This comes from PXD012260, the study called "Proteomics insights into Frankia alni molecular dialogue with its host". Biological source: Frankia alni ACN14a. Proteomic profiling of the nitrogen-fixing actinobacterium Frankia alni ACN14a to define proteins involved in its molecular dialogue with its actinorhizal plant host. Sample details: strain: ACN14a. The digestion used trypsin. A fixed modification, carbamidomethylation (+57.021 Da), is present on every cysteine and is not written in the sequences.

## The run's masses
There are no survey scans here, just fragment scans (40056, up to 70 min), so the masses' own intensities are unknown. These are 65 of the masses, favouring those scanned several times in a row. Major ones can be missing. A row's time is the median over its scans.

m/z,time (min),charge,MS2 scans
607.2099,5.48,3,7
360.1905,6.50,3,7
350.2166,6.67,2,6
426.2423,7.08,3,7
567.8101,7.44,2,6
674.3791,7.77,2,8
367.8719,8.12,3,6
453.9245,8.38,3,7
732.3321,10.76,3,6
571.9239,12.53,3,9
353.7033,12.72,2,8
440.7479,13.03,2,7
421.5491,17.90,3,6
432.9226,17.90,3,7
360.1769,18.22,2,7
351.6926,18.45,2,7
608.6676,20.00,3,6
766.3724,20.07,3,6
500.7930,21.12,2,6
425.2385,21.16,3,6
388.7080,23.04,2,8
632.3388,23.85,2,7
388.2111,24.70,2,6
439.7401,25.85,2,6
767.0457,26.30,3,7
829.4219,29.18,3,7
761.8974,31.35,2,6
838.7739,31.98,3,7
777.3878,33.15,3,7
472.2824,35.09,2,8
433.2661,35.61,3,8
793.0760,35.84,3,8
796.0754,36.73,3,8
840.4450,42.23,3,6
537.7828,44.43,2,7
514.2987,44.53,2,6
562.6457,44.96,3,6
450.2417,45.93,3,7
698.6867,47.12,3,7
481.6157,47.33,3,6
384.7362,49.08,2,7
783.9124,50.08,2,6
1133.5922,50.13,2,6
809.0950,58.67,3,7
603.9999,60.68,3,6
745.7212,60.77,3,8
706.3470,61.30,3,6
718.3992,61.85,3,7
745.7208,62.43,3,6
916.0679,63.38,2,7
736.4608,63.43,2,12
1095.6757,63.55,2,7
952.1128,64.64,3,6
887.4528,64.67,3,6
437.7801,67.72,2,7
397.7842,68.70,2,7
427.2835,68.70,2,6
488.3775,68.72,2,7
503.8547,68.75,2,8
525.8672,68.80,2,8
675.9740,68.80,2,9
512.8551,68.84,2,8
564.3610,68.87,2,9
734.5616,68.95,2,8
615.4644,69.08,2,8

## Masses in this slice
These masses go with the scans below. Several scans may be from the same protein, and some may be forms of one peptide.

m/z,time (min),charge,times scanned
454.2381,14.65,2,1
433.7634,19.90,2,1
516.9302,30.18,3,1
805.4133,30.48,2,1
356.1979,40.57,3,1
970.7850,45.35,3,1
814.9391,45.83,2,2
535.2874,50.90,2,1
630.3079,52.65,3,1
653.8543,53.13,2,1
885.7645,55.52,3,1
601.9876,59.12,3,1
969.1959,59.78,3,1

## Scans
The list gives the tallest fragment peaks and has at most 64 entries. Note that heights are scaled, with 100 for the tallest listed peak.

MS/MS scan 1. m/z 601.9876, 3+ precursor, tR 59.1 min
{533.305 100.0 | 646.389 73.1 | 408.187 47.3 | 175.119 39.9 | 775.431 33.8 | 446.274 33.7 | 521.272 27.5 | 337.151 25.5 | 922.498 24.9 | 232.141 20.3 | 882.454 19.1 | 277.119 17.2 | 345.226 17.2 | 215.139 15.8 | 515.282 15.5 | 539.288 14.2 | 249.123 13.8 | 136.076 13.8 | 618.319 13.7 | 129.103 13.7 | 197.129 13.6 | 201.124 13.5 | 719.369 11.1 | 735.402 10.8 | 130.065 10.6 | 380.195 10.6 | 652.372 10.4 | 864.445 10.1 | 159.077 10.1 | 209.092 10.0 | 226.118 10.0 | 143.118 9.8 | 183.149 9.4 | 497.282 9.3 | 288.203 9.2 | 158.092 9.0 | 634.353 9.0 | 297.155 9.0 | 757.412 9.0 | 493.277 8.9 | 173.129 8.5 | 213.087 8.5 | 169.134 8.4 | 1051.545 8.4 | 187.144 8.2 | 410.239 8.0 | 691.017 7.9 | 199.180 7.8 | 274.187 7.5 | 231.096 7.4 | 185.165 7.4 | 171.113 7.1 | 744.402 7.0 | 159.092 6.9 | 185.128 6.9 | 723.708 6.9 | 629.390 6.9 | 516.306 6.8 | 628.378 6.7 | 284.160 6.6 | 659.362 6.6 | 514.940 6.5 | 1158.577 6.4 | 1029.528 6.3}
Identified fragments: {"y1": 175.119, "y2": 232.141, "y3": 345.226, "y4": 446.274, "y5": 533.305, "y6": 646.389, "y7": 775.431, "y8": 922.498, "y9": 1051.545, "b6": 539.288, "b7": 652.372, "b9": 882.454, "b10": 1029.528, "b11": 1158.577, "y1-NH3": 158.092, "y6-H2O": 628.378, "b2-H2O": 209.092, "b4-H2O": 337.151, "b5-H2O": 408.187, "b6-H2O": 521.272, "b7-H2O": 634.353, "b8-H2O": 735.402, "b9-H2O": 864.445, "int. IG-CO": 143.118, "int. IG": 171.113, "int. LS-CO": 173.129, "int. AI": 185.128, "int. LT-CO": 187.144, "int. LT-H2O": 197.129, "int. LS": 201.124, "int. TE-H2O": 213.087, "int. LT": 215.139, "int. PAG": 226.118, "int. TE": 231.096, "int. EF-CO": 249.123, "int. EF": 277.119, "int. PAGA": 297.155, "int. PAGAI": 410.239}
Sequences that fit:
- EPAGAILTEFELSTIGR 99%
Source protein: Uncharacterized protein (FRAAL4517, Q0RH74)

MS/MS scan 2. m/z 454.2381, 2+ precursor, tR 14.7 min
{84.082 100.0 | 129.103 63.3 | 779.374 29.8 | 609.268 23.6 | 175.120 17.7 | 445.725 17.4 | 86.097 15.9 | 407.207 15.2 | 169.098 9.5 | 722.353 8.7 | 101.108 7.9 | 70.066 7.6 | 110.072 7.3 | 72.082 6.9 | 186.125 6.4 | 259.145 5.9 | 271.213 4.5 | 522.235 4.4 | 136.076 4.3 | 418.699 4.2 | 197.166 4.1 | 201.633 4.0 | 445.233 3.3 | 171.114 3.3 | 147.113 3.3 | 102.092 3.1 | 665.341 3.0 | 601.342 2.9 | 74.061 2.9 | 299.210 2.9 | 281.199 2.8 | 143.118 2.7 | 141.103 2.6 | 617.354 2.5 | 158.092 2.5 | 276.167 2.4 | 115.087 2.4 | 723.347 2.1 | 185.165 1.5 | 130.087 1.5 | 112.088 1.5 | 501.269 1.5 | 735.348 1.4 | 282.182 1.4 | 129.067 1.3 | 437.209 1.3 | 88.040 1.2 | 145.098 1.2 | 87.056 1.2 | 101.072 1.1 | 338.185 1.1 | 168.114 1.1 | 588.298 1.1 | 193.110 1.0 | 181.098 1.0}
Identified fragments: {"y1": 175.120, "y2": 276.167, "y3": 407.207, "y4": 522.235, "y5": 609.268, "y6": 722.353, "y7": 779.374, "b2": 186.125, "b3": 299.210, "b5": 501.269, "y1-NH3": 158.092, "b2-H2O": 168.114, "b2-NH3": 169.098, "b3-H2O": 281.199, "b3-NH3": 282.182, "a1": 101.108, "a3": 271.213, "precursor-H2O++": 445.233, "precursor-NH3++": 445.725, "int. GI-CO": 143.118, "int. GI": 171.114, "immonium T": 74.061, "immonium K-NH3": 84.082, "immonium L/I": 86.097, "immonium D": 88.040, "immonium R-NH3": 112.088}
Sequences that fit:
- KGISDMTR 99%
Source protein: DNA polymerase I (polA, Q0RGY0)

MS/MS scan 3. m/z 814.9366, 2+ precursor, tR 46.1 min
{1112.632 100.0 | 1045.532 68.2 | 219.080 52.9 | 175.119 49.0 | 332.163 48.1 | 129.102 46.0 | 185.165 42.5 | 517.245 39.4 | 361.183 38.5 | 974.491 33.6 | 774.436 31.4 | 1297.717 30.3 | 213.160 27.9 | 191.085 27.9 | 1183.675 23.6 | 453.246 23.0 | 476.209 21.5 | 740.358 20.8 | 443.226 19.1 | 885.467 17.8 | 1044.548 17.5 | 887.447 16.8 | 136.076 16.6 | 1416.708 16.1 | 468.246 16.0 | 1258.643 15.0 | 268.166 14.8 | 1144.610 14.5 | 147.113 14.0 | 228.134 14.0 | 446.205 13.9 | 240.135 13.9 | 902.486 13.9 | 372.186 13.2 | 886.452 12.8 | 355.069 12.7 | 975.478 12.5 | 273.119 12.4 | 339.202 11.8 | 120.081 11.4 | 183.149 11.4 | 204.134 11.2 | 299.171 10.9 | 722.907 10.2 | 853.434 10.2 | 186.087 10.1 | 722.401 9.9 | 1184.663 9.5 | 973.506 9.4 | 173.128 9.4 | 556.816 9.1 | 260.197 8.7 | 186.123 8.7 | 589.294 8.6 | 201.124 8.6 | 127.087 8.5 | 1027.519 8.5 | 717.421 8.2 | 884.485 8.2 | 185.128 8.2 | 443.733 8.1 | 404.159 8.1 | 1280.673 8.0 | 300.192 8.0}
Identified fragments: {"y1": 147.113, "y2": 260.197, "y7": 717.421, "y8": 774.436, "y9": 902.486, "y11": 1112.632, "y11++": 556.816, "y12": 1183.675, "y13": 1297.717, "b2": 219.080, "b3": 332.163, "b4": 446.205, "b5": 517.245, "y1-H2O": 129.102, "y9-H2O": 884.485, "y9-NH3": 885.467, "y13-NH3": 1280.673, "b3-CH4SO": 268.166, "b5-CH4SO": 453.246, "a2": 191.085, "int. QGS": 273.119, "int. ALN": 299.171, "int. PIQ": 339.202}
Sequences that fit:
- M(ox)ALNAPIQGSAADIIK 99%
Source protein: DNA polymerase I (polA, Q0RGY0)

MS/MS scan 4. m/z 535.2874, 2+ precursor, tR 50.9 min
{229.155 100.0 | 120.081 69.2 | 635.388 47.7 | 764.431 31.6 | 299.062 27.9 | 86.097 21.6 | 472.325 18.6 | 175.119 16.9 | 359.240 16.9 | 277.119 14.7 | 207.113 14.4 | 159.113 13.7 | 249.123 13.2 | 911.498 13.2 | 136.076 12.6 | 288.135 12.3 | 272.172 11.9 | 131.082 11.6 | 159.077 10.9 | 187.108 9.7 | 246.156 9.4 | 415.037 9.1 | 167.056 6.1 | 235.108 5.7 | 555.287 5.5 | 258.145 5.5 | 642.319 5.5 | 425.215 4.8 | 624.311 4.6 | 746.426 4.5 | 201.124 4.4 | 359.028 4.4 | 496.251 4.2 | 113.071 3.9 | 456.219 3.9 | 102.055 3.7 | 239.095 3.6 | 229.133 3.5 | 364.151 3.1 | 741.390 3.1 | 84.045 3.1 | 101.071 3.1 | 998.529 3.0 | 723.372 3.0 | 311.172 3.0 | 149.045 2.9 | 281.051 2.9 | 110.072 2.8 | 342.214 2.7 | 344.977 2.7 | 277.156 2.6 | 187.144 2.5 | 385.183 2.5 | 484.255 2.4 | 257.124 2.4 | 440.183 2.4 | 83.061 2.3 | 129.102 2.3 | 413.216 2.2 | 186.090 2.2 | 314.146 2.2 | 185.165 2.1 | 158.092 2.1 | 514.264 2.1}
Identified fragments: {"y1": 175.119, "y2": 246.156, "y3": 359.240, "y4": 472.325, "y5": 635.388, "y6": 764.431, "y7": 911.498, "y8": 998.529, "b2": 159.077, "y1-NH3": 158.092, "y2-NH3": 229.133, "y3-NH3": 342.214, "y6-H2O": 746.426, "b3-H2O": 288.135, "a2": 131.082, "int. SF-CO": 207.113, "int. SF": 235.108, "int. FE-CO": 249.123, "int. FE": 277.119, "int. YL": 277.156, "int. SFE": 364.151, "int. FEY": 440.183, "immonium E-H2O": 84.045, "immonium L/I": 86.097, "immonium E": 102.055, "immonium F": 120.081, "immonium Y": 136.076}
Sequences that fit:
- ASFEYLLAR 99%
Source protein: Uncharacterized protein (FRAAL4517, Q0RH74)
Apparently also in the isolation window: SVAAGGAQVVPL, 2+, precursor 534.81. Ions: b2 187.108, y2 229.155, b3 258.145, b7 514.264, b8 642.319, b9 741.390

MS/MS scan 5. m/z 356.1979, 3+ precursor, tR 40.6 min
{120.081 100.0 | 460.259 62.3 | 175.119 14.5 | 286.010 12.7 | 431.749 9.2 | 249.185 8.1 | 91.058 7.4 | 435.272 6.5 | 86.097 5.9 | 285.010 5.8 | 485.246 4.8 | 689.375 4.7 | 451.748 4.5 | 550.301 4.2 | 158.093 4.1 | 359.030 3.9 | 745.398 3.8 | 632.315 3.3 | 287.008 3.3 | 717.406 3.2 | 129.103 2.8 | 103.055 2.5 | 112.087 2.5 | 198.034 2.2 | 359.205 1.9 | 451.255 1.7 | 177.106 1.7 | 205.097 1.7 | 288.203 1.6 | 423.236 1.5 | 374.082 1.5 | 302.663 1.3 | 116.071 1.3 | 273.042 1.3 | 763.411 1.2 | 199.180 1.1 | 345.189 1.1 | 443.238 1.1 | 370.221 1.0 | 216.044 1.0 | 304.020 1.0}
Identified fragments: {"y1": 175.119, "y2": 288.203, "y3": 435.272, "y4": 550.301, "y7++": 431.749, "y8++": 460.259, "b2": 205.097, "b6": 632.315, "y1-NH3": 158.093, "y5-NH3": 689.375, "y5-NH3++": 345.189, "y7-NH3++": 423.236, "y8-H2O++": 451.255, "y8-NH3++": 451.748, "int. GGVR": 370.221, "immonium L/I": 86.097, "immonium R-NH3": 112.087, "immonium F": 120.081}
Sequences that fit:
- FGGVRDFLR 99%
Source protein: DNA polymerase I (polA, Q0RGY0)

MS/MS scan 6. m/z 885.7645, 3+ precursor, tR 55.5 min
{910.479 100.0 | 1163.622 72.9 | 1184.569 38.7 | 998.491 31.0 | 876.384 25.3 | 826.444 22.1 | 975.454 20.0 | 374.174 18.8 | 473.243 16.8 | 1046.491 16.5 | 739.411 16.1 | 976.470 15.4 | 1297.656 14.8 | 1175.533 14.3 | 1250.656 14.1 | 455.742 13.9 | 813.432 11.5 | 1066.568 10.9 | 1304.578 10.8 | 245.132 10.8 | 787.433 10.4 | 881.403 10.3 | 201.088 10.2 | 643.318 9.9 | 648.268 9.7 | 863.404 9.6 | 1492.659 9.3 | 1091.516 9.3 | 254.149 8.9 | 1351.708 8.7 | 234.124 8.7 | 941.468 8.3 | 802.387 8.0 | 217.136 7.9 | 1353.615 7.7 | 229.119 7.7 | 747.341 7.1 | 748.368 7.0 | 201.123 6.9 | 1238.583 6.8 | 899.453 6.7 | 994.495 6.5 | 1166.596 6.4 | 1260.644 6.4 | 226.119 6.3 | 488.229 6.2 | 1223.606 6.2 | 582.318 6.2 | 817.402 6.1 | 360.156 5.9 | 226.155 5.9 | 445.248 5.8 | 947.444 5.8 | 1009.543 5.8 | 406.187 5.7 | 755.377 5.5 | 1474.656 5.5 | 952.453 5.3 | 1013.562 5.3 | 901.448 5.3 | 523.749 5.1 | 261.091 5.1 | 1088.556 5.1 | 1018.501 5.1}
Identified fragments: {"y5": 643.318, "y7": 813.432, "y8": 910.479, "y8++": 455.742, "y9": 1009.543, "y10": 1066.568, "y11": 1163.622, "y11++": 582.318, "y12": 1250.656, "y13": 1351.708, "b6": 648.268, "b7": 747.341, "b7++": 374.174, "b8": 876.384, "b9": 975.454, "b9++": 488.229, "b10": 1046.491, "b10++": 523.749, "b11": 1175.533, "b12": 1304.578, "b14": 1492.659, "b14-H2O": 1474.656, "a10": 1018.501, "int. AE": 201.088, "int. LS": 201.123, "int. VE": 229.119, "int. PGV": 254.149}
Sequences that fit:
- GGRDFDVEVAEETSPGVPGLSFSFR 99%
Source protein: Uncharacterized protein (FRAAL4517, Q0RH74)

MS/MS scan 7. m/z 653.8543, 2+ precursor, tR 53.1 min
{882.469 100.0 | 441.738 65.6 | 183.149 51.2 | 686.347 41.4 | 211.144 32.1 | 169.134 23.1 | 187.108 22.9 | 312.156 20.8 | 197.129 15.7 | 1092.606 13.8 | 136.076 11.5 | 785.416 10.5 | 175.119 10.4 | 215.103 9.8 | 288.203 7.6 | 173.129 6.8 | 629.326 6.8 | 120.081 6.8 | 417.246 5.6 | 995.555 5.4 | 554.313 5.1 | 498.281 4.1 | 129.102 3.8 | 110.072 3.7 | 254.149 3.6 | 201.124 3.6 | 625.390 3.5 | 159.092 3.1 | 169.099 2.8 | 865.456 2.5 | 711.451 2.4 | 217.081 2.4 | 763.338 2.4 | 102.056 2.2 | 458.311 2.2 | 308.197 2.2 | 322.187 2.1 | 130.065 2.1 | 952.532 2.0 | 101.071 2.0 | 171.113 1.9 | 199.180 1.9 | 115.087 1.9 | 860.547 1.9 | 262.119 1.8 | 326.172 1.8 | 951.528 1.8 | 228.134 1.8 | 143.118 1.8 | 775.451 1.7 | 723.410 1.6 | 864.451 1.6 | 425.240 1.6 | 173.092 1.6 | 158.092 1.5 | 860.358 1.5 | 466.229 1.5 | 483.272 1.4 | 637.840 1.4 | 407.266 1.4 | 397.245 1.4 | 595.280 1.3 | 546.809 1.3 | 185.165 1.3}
Identified fragments: {"y1": 175.119, "y2": 288.203, "y3": 417.246, "y5": 629.326, "y6": 686.347, "y7": 785.416, "y8": 882.469, "y8++": 441.738, "y9": 995.555, "y9++": 498.281, "y10": 1092.606, "y10++": 546.809, "b2": 215.103, "b3": 312.156, "b4": 425.240, "y1-NH3": 158.092, "y8-H2O": 864.451, "a2": 187.108, "a4": 397.245, "int. VP-CO": 169.134, "int. PL-CO": 183.149, "int. VP": 197.129, "int. PL": 211.144, "int. PVG": 254.149, "int. PLP": 308.197, "int. VPLP": 407.266, "int. PVGPD": 466.229, "immonium E": 102.056}
Sequences that fit:
- DVPLPVGPDELR 99%
Source protein: DNA polymerase I (polA, Q0RGY0)

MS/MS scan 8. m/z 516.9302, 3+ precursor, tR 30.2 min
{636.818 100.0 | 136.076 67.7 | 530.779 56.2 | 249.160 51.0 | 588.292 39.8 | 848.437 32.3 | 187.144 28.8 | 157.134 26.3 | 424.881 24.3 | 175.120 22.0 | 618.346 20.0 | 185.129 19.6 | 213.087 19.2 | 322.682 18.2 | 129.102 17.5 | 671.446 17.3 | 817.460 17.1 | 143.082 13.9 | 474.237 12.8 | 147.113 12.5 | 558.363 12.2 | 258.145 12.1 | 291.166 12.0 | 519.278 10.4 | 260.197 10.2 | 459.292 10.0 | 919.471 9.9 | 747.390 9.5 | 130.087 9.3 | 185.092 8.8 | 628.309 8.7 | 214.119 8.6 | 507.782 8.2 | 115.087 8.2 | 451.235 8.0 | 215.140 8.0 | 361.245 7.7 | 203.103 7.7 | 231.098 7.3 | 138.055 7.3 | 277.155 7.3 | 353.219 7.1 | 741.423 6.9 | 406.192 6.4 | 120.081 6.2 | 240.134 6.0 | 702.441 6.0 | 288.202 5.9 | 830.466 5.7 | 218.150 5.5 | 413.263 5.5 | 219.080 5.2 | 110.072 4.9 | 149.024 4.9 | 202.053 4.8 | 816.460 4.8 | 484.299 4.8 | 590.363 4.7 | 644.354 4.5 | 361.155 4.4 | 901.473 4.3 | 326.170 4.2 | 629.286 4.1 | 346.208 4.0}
Identified fragments: {"y1": 175.120, "y5": 644.354, "y5++": 322.682, "y8++": 474.237, "y9++": 530.779, "y10++": 588.292, "y11++": 636.818, "y11+++": 424.881, "b2": 277.155, "y11-NH3++": 628.309, "a2": 249.160, "int. PD-CO": 185.092, "int. LT-CO": 187.144, "int. PD": 213.087, "int. LT": 215.140, "int. LPD": 326.170, "immonium Y": 136.076}
Sequences that fit:
- YLPDLTSDNAQRR 99%
Source protein: DNA polymerase I (polA, Q0RGY0)
Apparently also in the isolation window: AAAM(ox)IVLQAK, 2+, precursor 516.30. Ions: b2 143.082, y1 147.113, b3 214.119, y2 218.150, y3 346.208, b4 361.155, y4 459.292, y5 558.363, y6 671.446

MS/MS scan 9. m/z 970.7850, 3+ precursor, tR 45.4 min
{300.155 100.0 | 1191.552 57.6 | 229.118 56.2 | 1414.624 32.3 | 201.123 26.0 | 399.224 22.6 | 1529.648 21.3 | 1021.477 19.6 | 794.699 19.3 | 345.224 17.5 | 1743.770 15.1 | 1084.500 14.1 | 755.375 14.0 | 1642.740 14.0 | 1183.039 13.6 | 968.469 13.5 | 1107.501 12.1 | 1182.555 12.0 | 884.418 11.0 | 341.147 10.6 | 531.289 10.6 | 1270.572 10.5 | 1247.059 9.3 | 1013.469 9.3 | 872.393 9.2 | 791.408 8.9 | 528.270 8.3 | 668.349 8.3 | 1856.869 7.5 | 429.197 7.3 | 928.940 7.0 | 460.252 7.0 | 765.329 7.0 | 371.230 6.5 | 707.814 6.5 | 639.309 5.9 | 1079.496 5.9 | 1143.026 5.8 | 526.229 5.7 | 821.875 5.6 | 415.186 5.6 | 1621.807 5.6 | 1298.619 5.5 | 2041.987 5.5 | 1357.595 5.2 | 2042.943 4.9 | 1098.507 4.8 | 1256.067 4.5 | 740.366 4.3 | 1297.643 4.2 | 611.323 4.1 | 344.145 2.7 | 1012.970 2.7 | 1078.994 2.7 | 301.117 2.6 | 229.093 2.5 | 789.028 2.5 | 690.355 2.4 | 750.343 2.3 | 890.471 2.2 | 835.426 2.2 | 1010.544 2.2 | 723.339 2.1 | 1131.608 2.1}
Identified fragments: {"y3": 345.224, "y4": 460.252, "y5": 531.289, "y6": 668.349, "y7": 755.375, "y8": 884.418, "y9": 1013.469, "y10": 1084.500, "y12": 1270.572, "y13": 1357.595, "y14": 1414.624, "y14++": 707.814, "y15": 1529.648, "y15++": 765.329, "y16": 1642.740, "y16++": 821.875, "y17": 1743.770, "y17++": 872.393, "y18": 1856.869, "y18++": 928.940, "y20++": 1021.477, "y21++": 1078.994, "y22++": 1107.501, "y23++": 1143.026, "y24++": 1191.552, "y25++": 1256.067, "b2": 229.118, "b3": 300.155, "b4": 399.224, "b5": 528.270, "y20-NH3++": 1012.970, "y22-H2O++": 1098.507, "y24-H2O++": 1182.555, "y24-NH3++": 1183.039, "y25-H2O++": 1247.059, "a2": 201.123, "a4": 371.230, "int. N(deam)GQ": 301.117, "int. PAGN(deam)": 341.147, "int. PAGN(deam)GQ": 526.229, "y21++ isotope": 1079.496}
Sequences that fit:
- DLAVEPAGN(deam)GQLTLDGSGEAEESHADAVR isolated at M+1 90%
Source protein: DNA polymerase I (polA, Q0RGY0)

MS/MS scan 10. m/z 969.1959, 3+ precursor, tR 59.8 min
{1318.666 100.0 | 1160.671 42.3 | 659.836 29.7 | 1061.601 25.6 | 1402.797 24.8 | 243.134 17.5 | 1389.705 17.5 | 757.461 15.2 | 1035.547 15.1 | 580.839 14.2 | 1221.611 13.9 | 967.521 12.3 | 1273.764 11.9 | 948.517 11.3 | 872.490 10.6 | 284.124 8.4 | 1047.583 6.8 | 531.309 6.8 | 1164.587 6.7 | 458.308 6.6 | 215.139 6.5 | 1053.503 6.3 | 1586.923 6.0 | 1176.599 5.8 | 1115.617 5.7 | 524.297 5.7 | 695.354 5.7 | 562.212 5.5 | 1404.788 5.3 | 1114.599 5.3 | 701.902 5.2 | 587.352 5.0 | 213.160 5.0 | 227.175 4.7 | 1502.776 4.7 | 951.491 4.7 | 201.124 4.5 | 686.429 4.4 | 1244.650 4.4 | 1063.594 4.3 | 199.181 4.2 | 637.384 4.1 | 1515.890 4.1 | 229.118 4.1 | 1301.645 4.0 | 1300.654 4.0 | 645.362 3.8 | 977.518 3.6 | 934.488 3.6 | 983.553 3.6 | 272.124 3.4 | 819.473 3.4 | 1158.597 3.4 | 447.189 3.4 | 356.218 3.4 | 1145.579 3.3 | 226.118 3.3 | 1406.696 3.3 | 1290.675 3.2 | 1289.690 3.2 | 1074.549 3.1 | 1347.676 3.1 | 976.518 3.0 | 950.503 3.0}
Identified fragments: {"y4": 458.308, "y5": 587.352, "y6": 686.429, "y7": 757.461, "y8": 872.490, "y9": 1035.547, "y10": 1164.587, "y11": 1221.611, "y12": 1318.666, "y12++": 659.836, "y13": 1389.705, "y13++": 695.354, "y14": 1502.776, "b2": 227.175, "b7": 819.473, "b8": 948.517, "b9": 1061.601, "b9++": 531.309, "b10": 1160.671, "b10++": 580.839, "b11": 1273.764, "b11++": 637.384, "b12": 1402.797, "b12++": 701.902, "b13": 1515.890, "b14": 1586.923, "y12-H2O": 1300.654, "y12-NH3": 1301.645, "a2": 199.181, "int. VE-CO": 201.124, "int. LV": 213.160, "int. EL-CO": 215.139, "int. APG": 226.118, "int. VE": 229.118, "int. EL": 243.134, "int. PGE": 284.124, "int. LEI": 356.218, "int. PGEY": 447.189, "int. PGEYD": 562.212}
Sequences that fit:
- LLLQVHDELVLEIAPGEYDAVEALVR isolated at M+1 99%
Source protein: DNA polymerase I (polA, Q0RGY0)

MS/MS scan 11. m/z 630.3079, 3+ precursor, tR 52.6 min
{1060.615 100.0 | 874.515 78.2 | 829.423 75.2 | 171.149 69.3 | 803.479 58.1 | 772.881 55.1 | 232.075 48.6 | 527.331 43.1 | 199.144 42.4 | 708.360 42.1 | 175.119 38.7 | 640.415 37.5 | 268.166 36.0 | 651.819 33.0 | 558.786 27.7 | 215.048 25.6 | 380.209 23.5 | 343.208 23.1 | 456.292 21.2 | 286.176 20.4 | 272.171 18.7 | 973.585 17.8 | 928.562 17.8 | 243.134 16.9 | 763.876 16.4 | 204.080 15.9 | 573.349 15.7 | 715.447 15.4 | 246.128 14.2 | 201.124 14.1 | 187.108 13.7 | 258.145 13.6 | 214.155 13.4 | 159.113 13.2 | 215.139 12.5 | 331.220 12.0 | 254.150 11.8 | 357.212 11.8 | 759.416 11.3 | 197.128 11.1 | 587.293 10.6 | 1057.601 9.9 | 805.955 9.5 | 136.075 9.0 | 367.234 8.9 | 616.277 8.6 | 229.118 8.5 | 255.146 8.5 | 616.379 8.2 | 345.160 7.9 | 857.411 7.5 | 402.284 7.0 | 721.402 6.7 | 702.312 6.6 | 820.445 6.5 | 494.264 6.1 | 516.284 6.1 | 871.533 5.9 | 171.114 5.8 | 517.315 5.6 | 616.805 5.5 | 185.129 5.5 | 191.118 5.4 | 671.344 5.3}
Identified fragments: {"y1": 175.119, "y2": 331.220, "y4": 573.349, "y6": 759.416, "y6++": 380.209, "y8++": 494.264, "y9++": 558.786, "y11++": 651.819, "y12++": 708.360, "y13++": 772.881, "y14++": 829.423, "b2": 232.075, "b3": 345.160, "y5-NH3": 671.344, "y7-NH3": 857.411, "y13-H2O++": 763.876, "a2": 204.080}
Sequences that fit:
- ACLELADELDADLERR 99%
Source protein: DNA polymerase I (polA, Q0RGY0)
Apparently also in the isolation window: QIAFNSGLEGGVVVDKVR, 3+, precursor 630.01. Ions: y3 402.284, y5 616.379, y6 715.447, y8 871.533, y9 928.562, y10 1057.601

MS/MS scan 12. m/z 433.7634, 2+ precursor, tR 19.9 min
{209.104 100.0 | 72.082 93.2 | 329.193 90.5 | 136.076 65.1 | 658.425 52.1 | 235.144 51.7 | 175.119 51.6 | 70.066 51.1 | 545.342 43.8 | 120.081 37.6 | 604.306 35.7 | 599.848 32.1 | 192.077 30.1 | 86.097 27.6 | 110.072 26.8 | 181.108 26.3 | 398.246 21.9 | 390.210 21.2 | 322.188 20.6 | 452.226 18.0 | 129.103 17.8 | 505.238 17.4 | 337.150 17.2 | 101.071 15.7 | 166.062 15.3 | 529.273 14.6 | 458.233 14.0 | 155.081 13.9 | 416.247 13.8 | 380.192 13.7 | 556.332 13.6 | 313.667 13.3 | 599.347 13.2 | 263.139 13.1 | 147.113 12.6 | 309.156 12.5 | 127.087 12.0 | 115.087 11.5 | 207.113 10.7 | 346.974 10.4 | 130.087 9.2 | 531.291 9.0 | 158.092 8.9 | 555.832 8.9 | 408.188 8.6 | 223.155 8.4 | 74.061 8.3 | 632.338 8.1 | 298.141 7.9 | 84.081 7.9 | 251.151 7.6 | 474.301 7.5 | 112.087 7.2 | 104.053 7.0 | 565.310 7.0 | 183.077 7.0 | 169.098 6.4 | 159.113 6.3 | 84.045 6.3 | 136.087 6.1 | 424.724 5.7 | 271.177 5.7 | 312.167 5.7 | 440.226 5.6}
Identified fragments: {"y1": 175.119, "y4": 474.301, "y5": 545.342, "y6": 658.425, "y7++": 398.246, "b2": 209.104, "b3": 322.188, "y1-NH3": 158.092, "y2-NH3": 271.177, "a2": 181.108, "immonium V": 72.082, "immonium L/I": 86.097, "immonium H": 110.072, "immonium R-NH3": 112.087}
Sequences that fit:
- AHLASVIR 90%
Source protein: DNA polymerase I (polA, Q0RGY0)

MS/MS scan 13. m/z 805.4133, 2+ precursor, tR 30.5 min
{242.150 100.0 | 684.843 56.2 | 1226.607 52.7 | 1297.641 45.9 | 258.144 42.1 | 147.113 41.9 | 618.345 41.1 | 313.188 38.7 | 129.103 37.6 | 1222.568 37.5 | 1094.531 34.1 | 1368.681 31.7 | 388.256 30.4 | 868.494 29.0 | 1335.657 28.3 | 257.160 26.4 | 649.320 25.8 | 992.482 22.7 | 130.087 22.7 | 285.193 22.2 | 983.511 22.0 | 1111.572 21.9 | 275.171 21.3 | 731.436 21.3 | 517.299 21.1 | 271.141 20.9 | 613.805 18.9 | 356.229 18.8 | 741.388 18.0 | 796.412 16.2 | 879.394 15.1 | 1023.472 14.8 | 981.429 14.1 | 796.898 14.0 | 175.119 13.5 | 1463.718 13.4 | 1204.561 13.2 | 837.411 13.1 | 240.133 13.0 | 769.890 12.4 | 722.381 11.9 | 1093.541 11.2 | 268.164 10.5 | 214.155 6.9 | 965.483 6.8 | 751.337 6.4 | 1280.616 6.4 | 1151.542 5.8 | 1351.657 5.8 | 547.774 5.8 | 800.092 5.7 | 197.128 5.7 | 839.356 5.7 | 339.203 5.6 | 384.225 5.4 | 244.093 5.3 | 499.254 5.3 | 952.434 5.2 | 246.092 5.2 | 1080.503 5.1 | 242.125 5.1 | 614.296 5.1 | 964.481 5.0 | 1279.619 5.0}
Identified fragments: {"y1": 147.113, "y2": 275.171, "y3": 388.256, "y4": 517.299, "y5": 618.345, "y6": 731.436, "y7": 868.494, "y8": 983.511, "y9": 1111.572, "y10": 1226.607, "y10++": 613.805, "y11": 1297.641, "y11++": 649.320, "y12": 1368.681, "y12++": 684.843, "y13++": 741.388, "y14++": 769.890, "b3": 242.150, "b4": 313.188, "b5": 384.225, "b6": 499.254, "b9": 879.394, "b10": 992.482, "b11": 1093.541, "b12": 1222.568, "b13": 1335.657, "b14": 1463.718, "y1-H2O": 129.103, "y1-NH3": 130.087, "y2-H2O": 257.160, "y2-NH3": 258.144, "y9-NH3++": 547.774, "y11-H2O": 1279.619, "y11-NH3": 1280.616, "y12-NH3": 1351.657, "b12-H2O": 1204.561, "a3": 214.155, "a4": 285.193, "a5": 356.229, "a10": 964.481, "precursor-H2O++": 796.412, "precursor-NH3++": 796.898, "int. DQ": 244.093}
Sequences that fit:
- AGIAADQDHLTELQK 99%
Source protein: DNA polymerase I (polA, Q0RGY0)

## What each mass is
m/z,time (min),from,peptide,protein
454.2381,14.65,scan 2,KGISDMTR,polA
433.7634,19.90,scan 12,AHLASVIR,polA
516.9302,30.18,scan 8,YLPDLTSDNAQRR,polA
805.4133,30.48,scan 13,AGIAADQDHLTELQK,polA
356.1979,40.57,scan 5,FGGVRDFLR,polA
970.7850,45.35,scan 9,DLAVEPAGN(deam)GQLTLDGSGEAEESHADAVR isolated at M+1,polA
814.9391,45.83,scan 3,M(ox)ALNAPIQGSAADIIK,polA
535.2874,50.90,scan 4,ASFEYLLAR,Uncharacterized protein (Q0RH74)
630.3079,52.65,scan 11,ACLELADELDADLERR,polA
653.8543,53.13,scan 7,DVPLPVGPDELR,polA
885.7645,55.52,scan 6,GGRDFDVEVAEETSPGVPGLSFSFR,Uncharacterized protein (Q0RH74)
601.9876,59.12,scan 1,EPAGAILTEFELSTIGR,Uncharacterized protein (Q0RH74)
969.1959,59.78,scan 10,LLLQVHDELVLEIAPGEYDAVEALVR isolated at M+1,polA

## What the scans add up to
- Scans 1, 4 and 6: 3 peptides of Uncharacterized protein (FRAAL4517, Q0RH74). These scans cover residues 5-29 and 56-81 of its 96 residues.
- Scans 2, 3, 5, 7, 8, 9, 10, 11, 12 and 13: 10 peptides of DNA polymerase I (polA, Q0RGY0). These scans cover residues 149-156, 228-235, 245-256, 429-457, 460-475, 498-512, 750-758, 779-791, 797-812 and 831-856 of its 884 residues.